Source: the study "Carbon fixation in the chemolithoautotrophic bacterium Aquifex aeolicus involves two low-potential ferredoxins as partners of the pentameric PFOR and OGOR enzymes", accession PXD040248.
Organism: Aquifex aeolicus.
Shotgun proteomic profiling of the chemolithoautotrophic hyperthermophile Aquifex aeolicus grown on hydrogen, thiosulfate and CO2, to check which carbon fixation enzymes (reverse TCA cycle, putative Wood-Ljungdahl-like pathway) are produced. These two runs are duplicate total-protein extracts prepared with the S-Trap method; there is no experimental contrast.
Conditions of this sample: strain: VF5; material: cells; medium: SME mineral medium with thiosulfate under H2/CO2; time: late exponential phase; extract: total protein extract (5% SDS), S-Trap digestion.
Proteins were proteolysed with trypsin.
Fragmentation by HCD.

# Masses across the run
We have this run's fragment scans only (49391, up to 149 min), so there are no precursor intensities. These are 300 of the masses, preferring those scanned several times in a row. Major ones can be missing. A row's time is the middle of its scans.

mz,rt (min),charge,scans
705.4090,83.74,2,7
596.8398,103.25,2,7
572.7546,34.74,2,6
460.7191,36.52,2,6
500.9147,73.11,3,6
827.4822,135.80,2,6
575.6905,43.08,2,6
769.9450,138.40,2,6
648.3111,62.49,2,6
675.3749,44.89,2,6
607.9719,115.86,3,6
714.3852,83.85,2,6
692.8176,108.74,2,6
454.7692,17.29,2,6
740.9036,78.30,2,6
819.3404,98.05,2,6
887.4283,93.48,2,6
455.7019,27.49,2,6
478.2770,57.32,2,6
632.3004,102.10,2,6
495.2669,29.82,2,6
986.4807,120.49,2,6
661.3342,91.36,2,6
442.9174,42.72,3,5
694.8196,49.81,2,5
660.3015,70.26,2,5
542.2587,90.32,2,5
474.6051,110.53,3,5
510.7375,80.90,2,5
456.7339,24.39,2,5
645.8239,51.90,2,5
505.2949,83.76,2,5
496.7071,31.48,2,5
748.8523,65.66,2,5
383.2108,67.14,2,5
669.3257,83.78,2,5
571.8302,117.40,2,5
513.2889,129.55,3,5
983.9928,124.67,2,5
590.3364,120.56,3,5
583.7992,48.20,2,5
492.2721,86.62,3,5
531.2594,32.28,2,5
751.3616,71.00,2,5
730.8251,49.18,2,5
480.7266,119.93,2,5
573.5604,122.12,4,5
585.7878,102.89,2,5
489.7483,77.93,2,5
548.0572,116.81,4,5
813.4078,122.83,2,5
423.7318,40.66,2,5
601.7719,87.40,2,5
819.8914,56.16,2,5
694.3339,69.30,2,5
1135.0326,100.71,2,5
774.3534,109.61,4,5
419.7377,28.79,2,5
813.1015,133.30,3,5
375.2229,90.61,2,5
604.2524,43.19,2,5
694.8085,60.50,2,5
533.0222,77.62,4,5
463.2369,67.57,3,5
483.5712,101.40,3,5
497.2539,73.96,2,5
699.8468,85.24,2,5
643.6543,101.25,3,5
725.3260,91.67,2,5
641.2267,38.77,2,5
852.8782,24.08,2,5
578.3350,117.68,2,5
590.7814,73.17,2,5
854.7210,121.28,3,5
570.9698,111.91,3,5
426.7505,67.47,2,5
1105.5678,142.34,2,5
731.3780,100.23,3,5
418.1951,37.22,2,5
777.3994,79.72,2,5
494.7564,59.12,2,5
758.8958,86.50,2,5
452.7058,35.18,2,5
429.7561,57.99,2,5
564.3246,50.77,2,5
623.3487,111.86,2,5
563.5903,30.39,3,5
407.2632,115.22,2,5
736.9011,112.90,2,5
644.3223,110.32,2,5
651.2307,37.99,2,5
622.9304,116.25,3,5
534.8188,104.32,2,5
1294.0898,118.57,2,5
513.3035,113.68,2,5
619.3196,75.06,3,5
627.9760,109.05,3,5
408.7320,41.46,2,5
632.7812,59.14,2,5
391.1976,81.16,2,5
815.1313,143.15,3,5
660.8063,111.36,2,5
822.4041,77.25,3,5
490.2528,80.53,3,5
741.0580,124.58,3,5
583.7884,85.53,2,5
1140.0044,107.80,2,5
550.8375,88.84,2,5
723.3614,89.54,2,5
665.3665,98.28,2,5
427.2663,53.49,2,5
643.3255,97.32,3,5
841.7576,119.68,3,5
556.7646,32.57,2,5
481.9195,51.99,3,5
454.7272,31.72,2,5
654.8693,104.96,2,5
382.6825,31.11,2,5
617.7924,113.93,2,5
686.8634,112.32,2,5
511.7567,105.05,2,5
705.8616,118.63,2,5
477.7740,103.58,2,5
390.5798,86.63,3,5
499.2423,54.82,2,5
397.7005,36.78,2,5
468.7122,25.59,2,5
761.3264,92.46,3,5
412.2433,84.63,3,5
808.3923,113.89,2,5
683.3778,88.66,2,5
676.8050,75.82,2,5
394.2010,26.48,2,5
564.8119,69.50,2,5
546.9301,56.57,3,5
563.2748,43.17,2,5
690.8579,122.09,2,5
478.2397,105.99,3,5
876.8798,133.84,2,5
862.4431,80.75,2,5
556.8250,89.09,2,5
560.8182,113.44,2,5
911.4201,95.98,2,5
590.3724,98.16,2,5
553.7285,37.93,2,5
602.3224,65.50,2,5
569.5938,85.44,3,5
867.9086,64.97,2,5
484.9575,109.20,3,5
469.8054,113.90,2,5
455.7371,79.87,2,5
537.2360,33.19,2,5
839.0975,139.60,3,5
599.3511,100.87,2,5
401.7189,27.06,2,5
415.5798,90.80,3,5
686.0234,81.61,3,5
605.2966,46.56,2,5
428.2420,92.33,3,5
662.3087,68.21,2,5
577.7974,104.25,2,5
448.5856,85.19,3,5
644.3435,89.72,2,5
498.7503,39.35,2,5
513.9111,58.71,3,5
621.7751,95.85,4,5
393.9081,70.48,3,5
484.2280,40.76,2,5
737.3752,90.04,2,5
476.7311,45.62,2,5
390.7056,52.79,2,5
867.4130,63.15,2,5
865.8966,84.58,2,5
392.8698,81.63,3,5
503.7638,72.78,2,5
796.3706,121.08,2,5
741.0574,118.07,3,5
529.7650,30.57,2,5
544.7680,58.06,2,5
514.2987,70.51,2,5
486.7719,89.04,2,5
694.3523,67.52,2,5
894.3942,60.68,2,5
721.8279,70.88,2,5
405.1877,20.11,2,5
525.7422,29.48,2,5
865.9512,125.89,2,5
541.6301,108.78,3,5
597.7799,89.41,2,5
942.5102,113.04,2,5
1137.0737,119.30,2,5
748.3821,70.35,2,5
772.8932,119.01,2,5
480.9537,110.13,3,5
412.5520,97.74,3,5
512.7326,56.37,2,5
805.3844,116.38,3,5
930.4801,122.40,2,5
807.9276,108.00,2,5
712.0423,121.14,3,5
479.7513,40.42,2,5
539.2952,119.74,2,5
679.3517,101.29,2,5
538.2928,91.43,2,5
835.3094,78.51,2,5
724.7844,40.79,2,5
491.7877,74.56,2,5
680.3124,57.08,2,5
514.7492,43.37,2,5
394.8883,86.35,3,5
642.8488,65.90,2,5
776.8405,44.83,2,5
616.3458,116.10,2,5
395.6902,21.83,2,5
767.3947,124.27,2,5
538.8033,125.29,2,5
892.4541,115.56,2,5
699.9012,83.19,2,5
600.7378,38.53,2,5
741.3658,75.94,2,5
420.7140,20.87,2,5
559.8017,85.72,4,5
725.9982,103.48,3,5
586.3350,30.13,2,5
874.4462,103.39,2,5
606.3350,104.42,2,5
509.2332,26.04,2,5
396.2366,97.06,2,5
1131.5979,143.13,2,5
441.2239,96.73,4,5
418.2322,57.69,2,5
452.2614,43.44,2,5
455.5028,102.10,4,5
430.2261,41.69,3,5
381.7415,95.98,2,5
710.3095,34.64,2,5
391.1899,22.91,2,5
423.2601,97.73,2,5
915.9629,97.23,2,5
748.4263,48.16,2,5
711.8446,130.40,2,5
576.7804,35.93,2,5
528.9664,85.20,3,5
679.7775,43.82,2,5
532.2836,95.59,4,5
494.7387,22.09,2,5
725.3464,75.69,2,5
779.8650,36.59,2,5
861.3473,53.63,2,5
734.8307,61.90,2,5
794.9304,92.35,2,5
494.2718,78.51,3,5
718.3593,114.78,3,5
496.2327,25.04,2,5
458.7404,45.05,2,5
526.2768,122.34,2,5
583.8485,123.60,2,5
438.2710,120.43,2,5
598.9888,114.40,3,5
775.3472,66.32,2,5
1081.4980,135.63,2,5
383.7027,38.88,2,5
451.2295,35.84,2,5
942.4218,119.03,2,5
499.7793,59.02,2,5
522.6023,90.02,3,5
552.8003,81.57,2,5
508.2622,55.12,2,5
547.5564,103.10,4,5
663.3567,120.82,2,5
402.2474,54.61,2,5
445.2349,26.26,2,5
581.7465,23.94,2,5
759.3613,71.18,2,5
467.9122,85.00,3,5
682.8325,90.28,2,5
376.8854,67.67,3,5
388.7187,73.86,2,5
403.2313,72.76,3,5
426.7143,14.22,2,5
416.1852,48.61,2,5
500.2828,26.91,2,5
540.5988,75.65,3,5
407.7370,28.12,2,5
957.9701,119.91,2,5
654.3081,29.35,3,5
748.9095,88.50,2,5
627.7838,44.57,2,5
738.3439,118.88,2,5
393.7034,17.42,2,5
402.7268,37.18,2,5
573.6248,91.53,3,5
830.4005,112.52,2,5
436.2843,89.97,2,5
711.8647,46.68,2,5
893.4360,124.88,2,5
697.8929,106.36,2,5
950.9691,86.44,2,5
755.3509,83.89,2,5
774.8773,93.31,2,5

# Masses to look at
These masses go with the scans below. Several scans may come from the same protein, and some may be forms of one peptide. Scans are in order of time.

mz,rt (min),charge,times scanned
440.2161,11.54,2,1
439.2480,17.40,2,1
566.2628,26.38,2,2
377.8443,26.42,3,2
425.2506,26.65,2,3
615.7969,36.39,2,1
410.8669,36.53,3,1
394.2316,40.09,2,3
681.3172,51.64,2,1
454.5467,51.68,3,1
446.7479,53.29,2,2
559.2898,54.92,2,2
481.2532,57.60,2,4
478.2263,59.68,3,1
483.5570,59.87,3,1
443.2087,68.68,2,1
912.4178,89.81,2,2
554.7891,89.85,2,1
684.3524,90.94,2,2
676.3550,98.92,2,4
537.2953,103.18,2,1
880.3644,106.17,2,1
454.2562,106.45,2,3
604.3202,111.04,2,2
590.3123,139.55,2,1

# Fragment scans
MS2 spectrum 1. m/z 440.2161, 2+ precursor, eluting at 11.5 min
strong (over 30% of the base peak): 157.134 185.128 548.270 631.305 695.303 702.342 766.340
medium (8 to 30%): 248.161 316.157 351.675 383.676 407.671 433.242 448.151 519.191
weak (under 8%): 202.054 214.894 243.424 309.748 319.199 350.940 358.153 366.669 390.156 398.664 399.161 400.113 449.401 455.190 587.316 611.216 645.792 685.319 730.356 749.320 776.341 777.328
Assigned peaks: y2 248.161 | y3 319.199 | y4 433.242 | y5 548.270 | y6 695.303 | y7 766.340 | y7^2+ 383.676 | b2 185.128 | y6-64 631.305 | y7-64 702.342 | y7-17 749.320 | y7-64^2+ 351.675 | a2 157.134 | int AM(+15.99)DN 448.151
Top candidate: IAM(+15.99)DNATK
Probability: 99%
From: ATP synthase gamma chain (atpG, O67829)

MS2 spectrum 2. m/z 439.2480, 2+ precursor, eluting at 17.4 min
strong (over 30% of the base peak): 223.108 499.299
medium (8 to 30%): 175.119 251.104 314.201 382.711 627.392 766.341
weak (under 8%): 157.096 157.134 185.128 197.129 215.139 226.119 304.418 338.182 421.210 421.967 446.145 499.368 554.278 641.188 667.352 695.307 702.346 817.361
Assigned peaks: y1 175.119 | y4 499.299 | y5 627.392 | y5^2+ 314.201 | b2 251.104 | a2 223.108 | int PQ 226.119
Top candidate: SYKPQVR
Probability: 85%
From: ATP synthase gamma chain (atpG, O67829)

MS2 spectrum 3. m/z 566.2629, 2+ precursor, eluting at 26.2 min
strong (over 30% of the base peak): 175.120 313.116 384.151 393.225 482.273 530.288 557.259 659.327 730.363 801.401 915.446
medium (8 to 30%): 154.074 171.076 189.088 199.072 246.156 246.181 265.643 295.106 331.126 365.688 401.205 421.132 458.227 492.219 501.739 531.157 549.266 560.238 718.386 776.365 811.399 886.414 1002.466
Assigned peaks: y1 175.120 | y2 246.156 | y3 393.225 | y4 530.288 | y5 659.327 | y6 730.363 | y6^2+ 365.688 | y7 801.401 | y7^2+ 401.205 | y8 915.446 | y8^2+ 458.227 | y9^2+ 501.739 | b3 331.126 | b2-18 199.072 | b3-18 313.116 | b4-18 384.151 | a2 189.088 | p-18^2+ 557.259
Top candidate: ESNAAEHFAR
Probability: 99%
From: ATP synthase gamma chain (atpG, O67829)

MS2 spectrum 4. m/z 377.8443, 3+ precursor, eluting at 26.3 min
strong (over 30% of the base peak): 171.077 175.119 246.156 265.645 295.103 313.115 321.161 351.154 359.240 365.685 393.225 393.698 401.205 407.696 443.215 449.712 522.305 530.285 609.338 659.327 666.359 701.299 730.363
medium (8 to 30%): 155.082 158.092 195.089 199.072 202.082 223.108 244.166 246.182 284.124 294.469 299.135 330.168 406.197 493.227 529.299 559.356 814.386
The same neutral mass as scan 3, in a different charge state and at about the same time. Shared peaks include that scan's y1, y2, y3, y4, y5, y6, y6^2+ and y7^2+.
Assigned peaks: y1 175.119 | y2 246.156 | y3 393.225 | y4 530.285 | y4^2+ 265.645 | y5 659.327 | y5^2+ 330.168 | y6 730.363 | y6^2+ 365.685 | y7^2+ 401.205 | y1-17 158.092 | y5-18^2+ 321.161 | y8-17^2+ 449.712 | y9-17^2+ 493.227 | b2-18 199.072 | b3-18 313.115 | int SN 202.082
Top candidate: ESNAAEHFAR
Probability: 99%
From: ATP synthase gamma chain (atpG, O67829)

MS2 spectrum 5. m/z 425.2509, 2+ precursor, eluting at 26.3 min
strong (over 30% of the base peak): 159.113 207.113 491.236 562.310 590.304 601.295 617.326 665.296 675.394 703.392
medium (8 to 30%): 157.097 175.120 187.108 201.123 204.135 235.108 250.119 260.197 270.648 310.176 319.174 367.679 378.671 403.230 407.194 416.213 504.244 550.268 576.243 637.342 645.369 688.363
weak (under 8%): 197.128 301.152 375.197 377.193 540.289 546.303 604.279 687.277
Assigned peaks: y2 260.197 | b3 377.193 | b4 491.236 | b5 590.304 | b6 703.392 | y5-17^2+ 310.176 | a5 562.310 | a6 675.394
Top candidate: RGYNVIK
Probability: 80%
From: ATP synthase gamma chain (atpG, O67829), if the peptide is right
Apparently also in the isolation window: YALENNK (2+, m/z 426.22): b2 235.108 | y3 375.197 | y4 504.244 | y5 617.326 | y6 688.363

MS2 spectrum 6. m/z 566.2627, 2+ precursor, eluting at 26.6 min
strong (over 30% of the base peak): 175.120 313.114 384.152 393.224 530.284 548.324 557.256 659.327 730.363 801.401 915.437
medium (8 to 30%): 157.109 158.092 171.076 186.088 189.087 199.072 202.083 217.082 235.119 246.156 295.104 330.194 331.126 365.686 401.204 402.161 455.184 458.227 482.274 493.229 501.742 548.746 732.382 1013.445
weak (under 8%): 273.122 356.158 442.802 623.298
The same neutral mass as scan 4, at another charge and at about the same time. Shared peaks include that scan's y1, y2, y3, y4, y5, y6, y6^2+ and y7^2+.
Assigned peaks: y1 175.120 | y2 246.156 | y3 393.224 | y4 530.284 | y5 659.327 | y6 730.363 | y6^2+ 365.686 | y7 801.401 | y7^2+ 401.204 | y8 915.437 | y8^2+ 458.227 | y9^2+ 501.742 | b2 217.082 | b3 331.126 | b4 402.161 | y1-18 157.109 | y1-17 158.092 | y9-17^2+ 493.229 | b2-18 199.072 | b3-18 313.114 | b4-18 384.152 | a2 189.087 | p-18^2+ 557.256 | int NA 186.088 | int SN 202.083 | int SNA 273.122
Top candidate: ESNAAEHFAR
Probability: 99%
From: ATP synthase gamma chain (atpG, O67829)

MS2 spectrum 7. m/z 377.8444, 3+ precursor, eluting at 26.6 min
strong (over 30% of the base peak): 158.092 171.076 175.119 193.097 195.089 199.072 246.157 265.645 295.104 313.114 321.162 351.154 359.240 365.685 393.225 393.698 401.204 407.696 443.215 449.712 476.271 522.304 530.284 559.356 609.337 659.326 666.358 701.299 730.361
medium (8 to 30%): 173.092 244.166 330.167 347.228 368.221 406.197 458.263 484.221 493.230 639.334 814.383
The same neutral mass as scan 3, at another charge and at about the same time. The peaks in common include scan 3's y1, y2, y3, y4, y5, y6, y6^2+ and y7^2+.
Assigned peaks: y1 175.119 | y2 246.157 | y3 393.225 | y4 530.284 | y4^2+ 265.645 | y5 659.326 | y5^2+ 330.167 | y6 730.361 | y6^2+ 365.685 | y7^2+ 401.204 | y1-17 158.092 | y5-18^2+ 321.162 | y8-17^2+ 449.712 | y9-17^2+ 493.230 | b2-18 199.072 | b3-18 313.114
Top candidate: ESNAAEHFAR
Probability: 99%
From: ATP synthase gamma chain (atpG, O67829)

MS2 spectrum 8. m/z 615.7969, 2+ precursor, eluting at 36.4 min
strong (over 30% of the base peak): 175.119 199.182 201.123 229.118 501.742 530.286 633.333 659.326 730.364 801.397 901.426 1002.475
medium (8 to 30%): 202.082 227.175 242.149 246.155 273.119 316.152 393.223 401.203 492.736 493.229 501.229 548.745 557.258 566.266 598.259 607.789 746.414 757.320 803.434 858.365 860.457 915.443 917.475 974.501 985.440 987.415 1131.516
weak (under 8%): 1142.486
Compared with scan 7, the neutral mass is about 99.07 Da heavier. Shared peaks include that scan's y1, y2, y3, y4, y5, y6 and y7^2+.
Assigned peaks: y1 175.119 | y2 246.155 | y3 393.223 | y4 530.286 | y5 659.326 | y6 730.364 | y7 801.397 | y7^2+ 401.203 | y8 915.443 | y9 1002.475 | y9^2+ 501.742 | y10 1131.516 | y10^2+ 566.266 | b2 229.118 | b3 316.152 | b5 501.229 | b9 985.440 | b9^2+ 493.229 | y9-18^2+ 492.736 | y10-18^2+ 557.258 | a2 201.123 | int SN 202.082 | int SNA 273.119
Top candidate: VESNAAEHFAR
Probability: 99%
From: ATP synthase gamma chain (atpG, O67829)

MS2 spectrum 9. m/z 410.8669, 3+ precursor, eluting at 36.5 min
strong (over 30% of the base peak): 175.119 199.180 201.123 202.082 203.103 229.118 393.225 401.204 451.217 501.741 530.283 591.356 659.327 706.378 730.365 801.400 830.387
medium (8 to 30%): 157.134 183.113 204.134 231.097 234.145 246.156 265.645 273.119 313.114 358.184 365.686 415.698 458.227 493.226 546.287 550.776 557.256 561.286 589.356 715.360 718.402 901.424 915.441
Same neutral mass as scan 8, at another charge and at about the same time. The peaks in common include that scan's y3, y4, y5, y6, y7, y7^2+, y8 and y9^2+.
Assigned peaks: y1 175.119 | y2 246.156 | y3 393.225 | y4 530.283 | y4^2+ 265.645 | y5 659.327 | y6 730.365 | y6^2+ 365.686 | y7 801.400 | y7^2+ 401.204 | y8 915.441 | y8^2+ 458.227 | y9^2+ 501.741 | b2 229.118 | b9^2+ 493.226 | y10-18^2+ 557.256 | a2 201.123 | int SN 202.082 | int SNA 273.119
Top candidate: VESNAAEHFAR
Probability: 99%
From: ATP synthase gamma chain (atpG, O67829)

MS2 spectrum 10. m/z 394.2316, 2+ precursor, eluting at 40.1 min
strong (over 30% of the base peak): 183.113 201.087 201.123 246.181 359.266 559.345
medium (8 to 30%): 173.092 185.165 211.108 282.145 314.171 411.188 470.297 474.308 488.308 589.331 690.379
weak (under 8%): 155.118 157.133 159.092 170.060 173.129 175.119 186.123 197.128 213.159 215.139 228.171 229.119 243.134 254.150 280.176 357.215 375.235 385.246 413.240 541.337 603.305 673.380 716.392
Assigned peaks: y2 246.181 | y3 359.266 | y4 488.308 | y5 559.345 | y5^2+ 280.176 | b2 229.119 | y2-18 228.171 | y4-18 470.297 | y5-18 541.337 | b2-18 211.108 | b3-18 282.145 | b4-18 411.188 | a2 201.123 | int AE-28 173.092 | int IV-28 185.165 | int AE 201.087 | int IV 213.159 | int EI-28 215.139 | int EI 243.134 | int AEI 314.171 | int VAEI 413.240
Top candidate: EVAEIVK
Probability: 50%
Close rivals: EVAELVK (50%)
The sequence fits with Ile and with Leu.
From: ATP synthase gamma chain (atpG, O67829) (or a close relative)

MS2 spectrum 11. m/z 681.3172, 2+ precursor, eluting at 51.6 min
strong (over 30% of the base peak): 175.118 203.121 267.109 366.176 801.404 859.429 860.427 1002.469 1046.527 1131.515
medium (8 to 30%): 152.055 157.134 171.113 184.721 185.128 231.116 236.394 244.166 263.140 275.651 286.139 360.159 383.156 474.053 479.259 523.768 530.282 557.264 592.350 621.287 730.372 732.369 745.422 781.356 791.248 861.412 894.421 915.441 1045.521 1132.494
Against scan 8, this peptide measures about 131.04 Da heavier. Shared peaks include scan 8's y1, y4, y6, y7, y8, y9 and y10. Shifted by that mass: that scan's b2 to 360.159 (b3 here).
Assigned peaks: y1 175.118 | y4 530.282 | y6 730.372 | y7 801.404 | y8 915.441 | y9 1002.469 | y10 1131.515 | b2 231.116 | b3 360.159 | y10-18^2+ 557.264 | a2 203.121
Top candidate: MVESNAAEHFAR
Probability: 99%
From: ATP synthase gamma chain (atpG, O67829)

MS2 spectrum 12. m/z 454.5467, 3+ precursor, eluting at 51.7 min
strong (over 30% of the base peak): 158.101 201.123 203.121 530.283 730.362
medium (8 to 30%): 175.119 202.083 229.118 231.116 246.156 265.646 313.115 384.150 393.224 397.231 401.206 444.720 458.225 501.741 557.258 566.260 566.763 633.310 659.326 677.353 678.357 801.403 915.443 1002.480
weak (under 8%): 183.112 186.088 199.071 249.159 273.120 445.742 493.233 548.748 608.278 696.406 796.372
The same neutral mass as scan 11, at another charge and at about the same time. The peaks in common include scan 11's b2, y1, y4, y6, y7, y8 and y9.
Assigned peaks: y1 175.119 | y2 246.156 | y3 393.224 | y4 530.283 | y4^2+ 265.646 | y5 659.326 | y6 730.362 | y7 801.403 | y7^2+ 401.206 | y8 915.443 | y8^2+ 458.225 | y9 1002.480 | y9^2+ 501.741 | y10^2+ 566.260 | b2 231.116 | y9-17^2+ 493.233 | y10-18^2+ 557.258 | a2 203.121 | int NA 186.088 | int VE-28 201.123 | int SN 202.083 | int VE 229.118 | int SNA 273.120 | y10^2+ M+1 566.763
Top candidate: MVESNAAEHFAR
Probability: 99%
From: ATP synthase gamma chain (atpG, O67829)

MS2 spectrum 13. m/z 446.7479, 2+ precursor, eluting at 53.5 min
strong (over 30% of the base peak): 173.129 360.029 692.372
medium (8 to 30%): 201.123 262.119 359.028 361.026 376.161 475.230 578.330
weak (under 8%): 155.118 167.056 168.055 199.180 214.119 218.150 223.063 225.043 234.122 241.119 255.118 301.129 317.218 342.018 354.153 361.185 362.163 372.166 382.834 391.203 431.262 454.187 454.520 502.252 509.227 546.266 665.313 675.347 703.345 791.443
Assigned peaks: y2 218.150 | y3 317.218 | y4 431.262 | y5 578.330 | y6 692.372 | y7 791.443 | b2 201.123 | b6 675.347 | a2 173.129 | int VN 214.119 | int NF-28 234.122 | int NF 262.119 | int VNF 361.185 | int NFN 376.161 | int VNFN 475.230
Top candidate: TVNFNVAK
Probability: 99%
From: ATP synthase gamma chain (atpG, O67829)

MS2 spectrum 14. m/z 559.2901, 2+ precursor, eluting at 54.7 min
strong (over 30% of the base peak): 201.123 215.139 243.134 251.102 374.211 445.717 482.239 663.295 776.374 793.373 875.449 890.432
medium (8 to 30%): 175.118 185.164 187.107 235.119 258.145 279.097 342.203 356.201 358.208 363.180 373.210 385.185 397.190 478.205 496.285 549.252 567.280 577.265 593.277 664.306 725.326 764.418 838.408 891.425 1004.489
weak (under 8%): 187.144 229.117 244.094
Assigned peaks: y5 549.252 | y6 663.295 | y7 776.374 | y8 875.449 | y9 1004.489 | b2 243.134 | b3 342.203 | a2 215.139
Top candidate: LEVINEDASK
Probability: 99%
From: Ribosomal RNA small subunit methyltransferase A (rsmA, O67680)

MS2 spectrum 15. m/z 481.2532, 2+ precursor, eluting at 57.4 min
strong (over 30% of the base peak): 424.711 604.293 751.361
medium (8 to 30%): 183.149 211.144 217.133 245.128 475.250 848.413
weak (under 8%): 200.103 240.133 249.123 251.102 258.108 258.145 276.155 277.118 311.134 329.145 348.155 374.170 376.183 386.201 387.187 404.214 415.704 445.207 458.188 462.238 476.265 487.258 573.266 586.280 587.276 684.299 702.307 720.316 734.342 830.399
Assigned peaks: y2 276.155 | y3 404.214 | y4 475.250 | y5 604.293 | y6 751.361 | y6^2+ 376.183 | y7 848.413 | y7^2+ 424.711 | b2 211.144 | b4 487.258 | y2-18 258.145 | y3-18 386.201 | y3-17 387.187 | y5-18 586.280 | y7-18 830.399 | y7-18^2+ 415.704 | a2 183.149 | int AQ 200.103 | int PF-28 217.133 | int PF 245.128 | int FE-28 249.123 | int QE 258.108 | int FE 277.118 | int EAQ-18 311.134 | int EAQ 329.145 | int FEA 348.155 | int PFE 374.170 | int PFEA 445.207 | int EAQE 458.188 | int PFEAQ 573.266 | int PFEAQE 702.307
Top candidate: LPFEAQEK
Probability: 99%
From: ATP synthase gamma chain (atpG, O67829)

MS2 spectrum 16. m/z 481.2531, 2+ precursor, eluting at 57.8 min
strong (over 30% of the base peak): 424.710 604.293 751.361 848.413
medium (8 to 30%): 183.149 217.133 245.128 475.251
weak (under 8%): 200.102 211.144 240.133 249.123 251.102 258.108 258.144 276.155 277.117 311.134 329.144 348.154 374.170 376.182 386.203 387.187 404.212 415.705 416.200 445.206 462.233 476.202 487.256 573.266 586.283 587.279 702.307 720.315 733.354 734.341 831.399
The same precursor as scan 15 and at about the same time. Shared peaks include that scan's y2, y3, y4, y5, y6, y6^2+, y7 and y7^2+.
Assigned peaks: y2 276.155 | y3 404.212 | y4 475.251 | y5 604.293 | y6 751.361 | y6^2+ 376.182 | y7 848.413 | y7^2+ 424.710 | b2 211.144 | b4 487.256 | y2-18 258.144 | y3-18 386.203 | y3-17 387.187 | y5-18 586.283 | y6-18 733.354 | y6-17 734.341 | y7-18^2+ 415.705 | y7-17^2+ 416.200 | a2 183.149 | int AQ 200.102 | int PF-28 217.133 | int PF 245.128 | int FE-28 249.123 | int QE 258.108 | int FE 277.117 | int EAQ-18 311.134 | int EAQ 329.144 | int FEA 348.154 | int PFE 374.170 | int PFEA 445.206 | int PFEAQ 573.266 | int PFEAQE 702.307
Top candidate: LPFEAQEK
Probability: 99%
From: ATP synthase gamma chain (atpG, O67829)

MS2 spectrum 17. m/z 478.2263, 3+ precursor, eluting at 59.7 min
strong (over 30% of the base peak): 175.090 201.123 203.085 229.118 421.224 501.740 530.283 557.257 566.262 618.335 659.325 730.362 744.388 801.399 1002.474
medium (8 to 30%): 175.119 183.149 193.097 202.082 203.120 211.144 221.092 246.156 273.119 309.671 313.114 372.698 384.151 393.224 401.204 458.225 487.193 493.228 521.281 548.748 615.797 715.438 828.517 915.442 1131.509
Compared with scan 11, this peptide measures about 71.04 Da heavier. The peaks in common include that scan's y1, y4, y6, y7, y8, y9 and y10.
Assigned peaks: y1 175.119 | y2 246.156 | y3 393.224 | y4 530.283 | y5 659.325 | y6 730.362 | y7 801.399 | y7^2+ 401.204 | y8 915.442 | y8^2+ 458.225 | y9 1002.474 | y9^2+ 501.740 | y10 1131.509 | y10^2+ 566.262 | y11^2+ 615.797 | b2 203.085 | y9-17^2+ 493.228 | y10-18^2+ 557.257 | a2 175.090 | int VE-28 201.123 | int SN 202.082 | int VE 229.118 | int SNA 273.119
Top candidate: AMVESNAAEHFAR
Probability: 99%
From: ATP synthase gamma chain (atpG, O67829)

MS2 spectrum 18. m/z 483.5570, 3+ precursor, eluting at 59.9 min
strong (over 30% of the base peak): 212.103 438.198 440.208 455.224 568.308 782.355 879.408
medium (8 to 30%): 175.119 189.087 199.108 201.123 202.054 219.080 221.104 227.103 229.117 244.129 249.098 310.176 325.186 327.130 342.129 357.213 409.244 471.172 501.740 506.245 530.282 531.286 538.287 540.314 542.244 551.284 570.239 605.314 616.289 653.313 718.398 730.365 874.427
Compared with scan 17, the neutral mass is about 15.99 Da heavier. The peaks in common include that scan's y1, y4, y6 and y9^2+. Shifted by that mass: that scan's b2 to 219.080.
Assigned peaks: y1 175.119 | y4 530.282 | y6 730.365 | y9^2+ 501.740 | b2 219.080
Top candidate: AM(+15.99)VESNAAEHFAR
Probability: 90%
From: ATP synthase gamma chain (atpG, O67829)
Apparently also in the isolation window: KDPNIPEDEVYK (3+, m/z 482.91): b2 244.129 | y2 310.176 | y3 409.244 | b4 455.224 | y4 538.287 | b5 568.308 | y5 653.313 | y6 782.355 | y7 879.408

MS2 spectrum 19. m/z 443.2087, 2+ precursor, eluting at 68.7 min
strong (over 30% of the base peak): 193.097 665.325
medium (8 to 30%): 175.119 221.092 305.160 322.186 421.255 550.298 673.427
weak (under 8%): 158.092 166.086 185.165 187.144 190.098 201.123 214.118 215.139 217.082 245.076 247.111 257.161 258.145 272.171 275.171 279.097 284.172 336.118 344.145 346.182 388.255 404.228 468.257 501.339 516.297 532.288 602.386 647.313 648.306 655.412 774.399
Assigned peaks: y1 175.119 | y2 322.186 | y3 421.255 | y4 550.298 | y5 665.325 | b2 221.092 | b3 336.118 | y1-17 158.092 | y2-17 305.160 | y3-17 404.228 | y4-18 532.288 | y5-18 647.313 | a2 193.097 | int DE-28 217.082 | int DE 245.076 | int YD 279.097 | int DEV 344.145
Top candidate: GYDEVFR
Probability: 99%
From: ATP synthase gamma chain (atpG, O67829)

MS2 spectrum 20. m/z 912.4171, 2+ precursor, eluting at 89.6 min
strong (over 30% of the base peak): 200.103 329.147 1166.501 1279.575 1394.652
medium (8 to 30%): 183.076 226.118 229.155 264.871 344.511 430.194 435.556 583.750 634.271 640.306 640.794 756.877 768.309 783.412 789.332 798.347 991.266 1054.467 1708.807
Assigned peaks: no assignments
Top candidate: unidentified

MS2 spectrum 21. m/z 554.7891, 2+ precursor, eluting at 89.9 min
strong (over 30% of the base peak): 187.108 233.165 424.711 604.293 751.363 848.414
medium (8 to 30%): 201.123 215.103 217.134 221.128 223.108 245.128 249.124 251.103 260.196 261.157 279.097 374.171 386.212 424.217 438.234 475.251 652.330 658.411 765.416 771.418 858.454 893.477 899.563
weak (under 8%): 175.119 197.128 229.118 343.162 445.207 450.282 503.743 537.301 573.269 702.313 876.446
Relative to scan 15, the neutral mass is about 147.07 Da heavier. The peaks in common include scan 15's y4, y5, y6, y7 and y7^2+.
Assigned peaks: y4 475.251 | y5 604.293 | y6 751.363 | y7 848.414 | y7^2+ 424.711 | b2 261.157 | a2 233.165 | int PF-28 217.134 | int PF 245.128 | int PFE 374.171 | int PFEA 445.207 | int PFEAQ 573.269 | int PFEAQE 702.313
Top candidate: FLPFEAQEK
Probability: 95%
From: ATP synthase gamma chain (atpG, O67829)

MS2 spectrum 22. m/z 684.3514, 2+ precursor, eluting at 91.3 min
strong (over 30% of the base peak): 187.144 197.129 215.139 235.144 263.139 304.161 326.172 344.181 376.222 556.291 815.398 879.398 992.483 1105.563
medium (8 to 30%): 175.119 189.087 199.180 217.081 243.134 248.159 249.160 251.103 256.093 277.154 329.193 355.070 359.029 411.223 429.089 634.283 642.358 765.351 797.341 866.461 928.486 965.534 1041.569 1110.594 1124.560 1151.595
Assigned peaks: y1 175.119 | y6 765.351 | y7 879.398 | y8 992.483 | y9 1105.563 | b2 263.139 | b3 376.222 | y5-17 634.283 | y7-64 815.398 | y8-64 928.486 | y9-64 1041.569 | a2 235.144
Top candidate: VYLINNEM(+15.99)VTR
Probability: 99%
From: ATP synthase gamma chain (atpG, O67829)

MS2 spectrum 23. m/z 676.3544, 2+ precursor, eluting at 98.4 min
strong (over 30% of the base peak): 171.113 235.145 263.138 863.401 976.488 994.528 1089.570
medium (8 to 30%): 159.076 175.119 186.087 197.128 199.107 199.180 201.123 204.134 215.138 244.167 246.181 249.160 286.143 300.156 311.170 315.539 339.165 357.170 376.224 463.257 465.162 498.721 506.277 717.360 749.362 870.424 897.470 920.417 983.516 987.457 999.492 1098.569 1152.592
Relative to scan 22, the neutral mass is about 15.99 Da lighter. Shared peaks include that scan's b2, b3 and y1. Moved by the same mass: that scan's y6 to 749.362, y7 to 863.401, y8 to 976.488, y9 to 1089.570.
Assigned peaks: y1 175.119 | y4 506.277 | y6 749.362 | y7 863.401 | y8 976.488 | y9 1089.570 | b2 263.138 | b3 376.224 | a2 235.145 | int VT 201.123
Top candidate: VYLINNEMVTR
Probability: 99%
From: ATP synthase gamma chain (atpG, O67829)

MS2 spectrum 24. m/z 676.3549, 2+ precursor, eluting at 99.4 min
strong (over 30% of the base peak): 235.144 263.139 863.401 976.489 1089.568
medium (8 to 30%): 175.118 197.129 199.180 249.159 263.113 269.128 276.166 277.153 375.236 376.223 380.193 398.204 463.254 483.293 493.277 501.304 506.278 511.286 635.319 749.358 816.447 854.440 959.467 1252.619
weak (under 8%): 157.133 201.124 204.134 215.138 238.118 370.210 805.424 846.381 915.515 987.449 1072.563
The same precursor as scan 23. Shared peaks include that scan's b2, b3, y1, y4, y6, y7, y8 and y9.
Assigned peaks: y1 175.118 | y2 276.166 | y3 375.236 | y4 506.278 | y5 635.319 | y6 749.358 | y7 863.401 | y8 976.489 | y9 1089.568 | y10 1252.619 | b2 263.139 | b3 376.223 | y7-17 846.381 | y9-17 1072.563 | b8-18 959.467 | a2 235.144 | int VT 201.124 | int YL-28 249.159 | int YL 277.153
Top candidate: VYLINNEMVTR
Probability: 99%
From: ATP synthase gamma chain (atpG, O67829)

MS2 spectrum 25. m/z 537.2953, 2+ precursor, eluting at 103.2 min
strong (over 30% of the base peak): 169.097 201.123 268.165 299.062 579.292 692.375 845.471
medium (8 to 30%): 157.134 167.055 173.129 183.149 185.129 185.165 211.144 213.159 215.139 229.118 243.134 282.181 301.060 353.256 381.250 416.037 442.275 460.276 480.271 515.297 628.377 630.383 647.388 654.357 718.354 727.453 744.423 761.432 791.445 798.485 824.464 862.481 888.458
Assigned peaks: y4 460.276 | y6 630.383 | y7 744.423 | y8 845.471 | b2 229.118 | a2 201.123
Top candidate: DITNAVEALK
Probability: 80%
From: ATP synthase gamma chain (atpG, O67829), if the peptide is right

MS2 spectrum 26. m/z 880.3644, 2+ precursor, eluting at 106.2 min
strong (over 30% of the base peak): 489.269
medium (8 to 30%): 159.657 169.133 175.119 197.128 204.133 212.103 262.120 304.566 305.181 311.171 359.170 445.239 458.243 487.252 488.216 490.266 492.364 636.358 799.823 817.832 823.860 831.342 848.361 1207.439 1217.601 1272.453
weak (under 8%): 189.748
Assigned peaks: no assignments
Top candidate: unknown

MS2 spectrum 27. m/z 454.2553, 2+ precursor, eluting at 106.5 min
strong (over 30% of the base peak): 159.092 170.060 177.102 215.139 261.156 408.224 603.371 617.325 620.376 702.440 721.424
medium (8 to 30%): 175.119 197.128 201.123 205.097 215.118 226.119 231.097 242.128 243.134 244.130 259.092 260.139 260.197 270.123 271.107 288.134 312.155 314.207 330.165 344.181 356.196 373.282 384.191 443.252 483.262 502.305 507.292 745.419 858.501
Assigned peaks: y2 261.156 | y3 408.224 | y4 507.292 | y5 620.376 | y6 721.424 | b2 288.134 | y2-17 244.130 | b2-18 270.123 | a2 260.139 | int TLV 314.207 | imm(W) 159.092
Top candidate: WTLVFNK
Probability: 99%
From: ATP synthase gamma chain (atpG, O67829)

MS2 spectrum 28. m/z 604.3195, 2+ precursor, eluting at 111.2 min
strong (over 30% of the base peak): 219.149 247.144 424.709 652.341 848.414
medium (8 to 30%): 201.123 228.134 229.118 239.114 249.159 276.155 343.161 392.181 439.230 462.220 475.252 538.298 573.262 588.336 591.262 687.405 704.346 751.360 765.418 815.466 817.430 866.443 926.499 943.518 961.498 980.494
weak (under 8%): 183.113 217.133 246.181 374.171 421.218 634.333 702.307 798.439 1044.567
Against scan 21, this peptide measures about 99.06 Da heavier. Recurring here: that scan's y4, y6, y7 and y7^2+.
Assigned peaks: y2 276.155 | y4 475.252 | y6 751.360 | y7 848.414 | y7^2+ 424.709 | y8 961.498 | b2 247.144 | a2 219.149 | int PFE 374.171 | int PFEAQ 573.262 | int PFEAQE 702.307
Top candidate: VFLPFEAQEK
Probability: 99%
From: ATP synthase gamma chain (atpG, O67829)

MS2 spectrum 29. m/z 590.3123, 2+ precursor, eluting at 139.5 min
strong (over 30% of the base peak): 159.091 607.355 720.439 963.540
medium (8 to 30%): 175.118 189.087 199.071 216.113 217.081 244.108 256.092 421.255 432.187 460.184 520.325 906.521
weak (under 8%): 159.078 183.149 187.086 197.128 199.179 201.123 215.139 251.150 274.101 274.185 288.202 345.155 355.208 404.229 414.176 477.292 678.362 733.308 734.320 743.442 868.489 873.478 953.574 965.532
Assigned peaks: y1 175.118 | y2 274.185 | y3 421.255 | y4 520.325 | y5 607.355 | y6 720.439 | y7 906.521 | y8 963.540 | b2 217.081 | b3 274.101 | b4 460.184 | y3-17 404.229 | b2-18 199.071 | b3-18 256.092 | a2 189.087 | a4 432.187 | int TG 159.078 | int LS 201.123 | int GW-28 216.113 | int GW 244.108 | int TGW 345.155 | imm(W) 159.091
Top candidate: DTGWLSVFVR
Probability: 99%
From: Ribosomal RNA small subunit methyltransferase A (rsmA, O67680)

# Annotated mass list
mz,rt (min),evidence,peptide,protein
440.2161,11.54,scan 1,IAM(+15.99)DNATK,atpG
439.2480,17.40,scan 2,SYKPQVR,atpG
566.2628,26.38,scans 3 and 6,ESNAAEHFAR,atpG
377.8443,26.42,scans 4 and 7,ESNAAEHFAR,atpG
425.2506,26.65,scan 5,RGYNVIK (uncertain),"atpG, if the peptide is right"
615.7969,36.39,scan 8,VESNAAEHFAR,atpG
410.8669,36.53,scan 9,VESNAAEHFAR,atpG
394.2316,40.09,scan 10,EVAEIVK (I or L uncertain),atpG (or a close relative)
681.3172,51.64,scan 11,MVESNAAEHFAR,atpG
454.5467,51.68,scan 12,MVESNAAEHFAR,atpG
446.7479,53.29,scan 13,TVNFNVAK,atpG
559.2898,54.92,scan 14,LEVINEDASK,rsmA
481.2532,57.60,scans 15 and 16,LPFEAQEK,atpG
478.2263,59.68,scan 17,AMVESNAAEHFAR,atpG
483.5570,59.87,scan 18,AM(+15.99)VESNAAEHFAR,atpG
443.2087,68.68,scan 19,GYDEVFR,atpG
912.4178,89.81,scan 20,unknown,-
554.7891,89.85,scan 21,FLPFEAQEK,atpG
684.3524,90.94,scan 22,VYLINNEM(+15.99)VTR,atpG
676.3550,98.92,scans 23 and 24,VYLINNEMVTR,atpG
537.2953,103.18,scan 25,DITNAVEALK (uncertain),"atpG, if the peptide is right"
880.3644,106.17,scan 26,unknown,-
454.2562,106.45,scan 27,WTLVFNK,atpG
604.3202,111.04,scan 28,VFLPFEAQEK,atpG
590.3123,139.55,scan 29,DTGWLSVFVR,rsmA

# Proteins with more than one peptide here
- Scans 1, 2, 3, 4, 6, 7, 8, 9, 10, 11, 12, 13, 15, 16, 17, 18, 19, 21, 22, 23, 24, 27 and 28: 14 peptides of ATP synthase gamma chain (atpG, O67829). These scans cover residues 138-144, 146-160, 171-181, 183-199, 232-244, 246-253 and 262-268 of its 291 residues. 1 of the peptides could also come from a close relative. Scans 5 and 25 may belong here too.
- Scans 14 and 29: 2 peptides of Ribosomal RNA small subunit methyltransferase A (rsmA, O67680). These scans cover residues 77-86 and 141-150 of its 248 residues.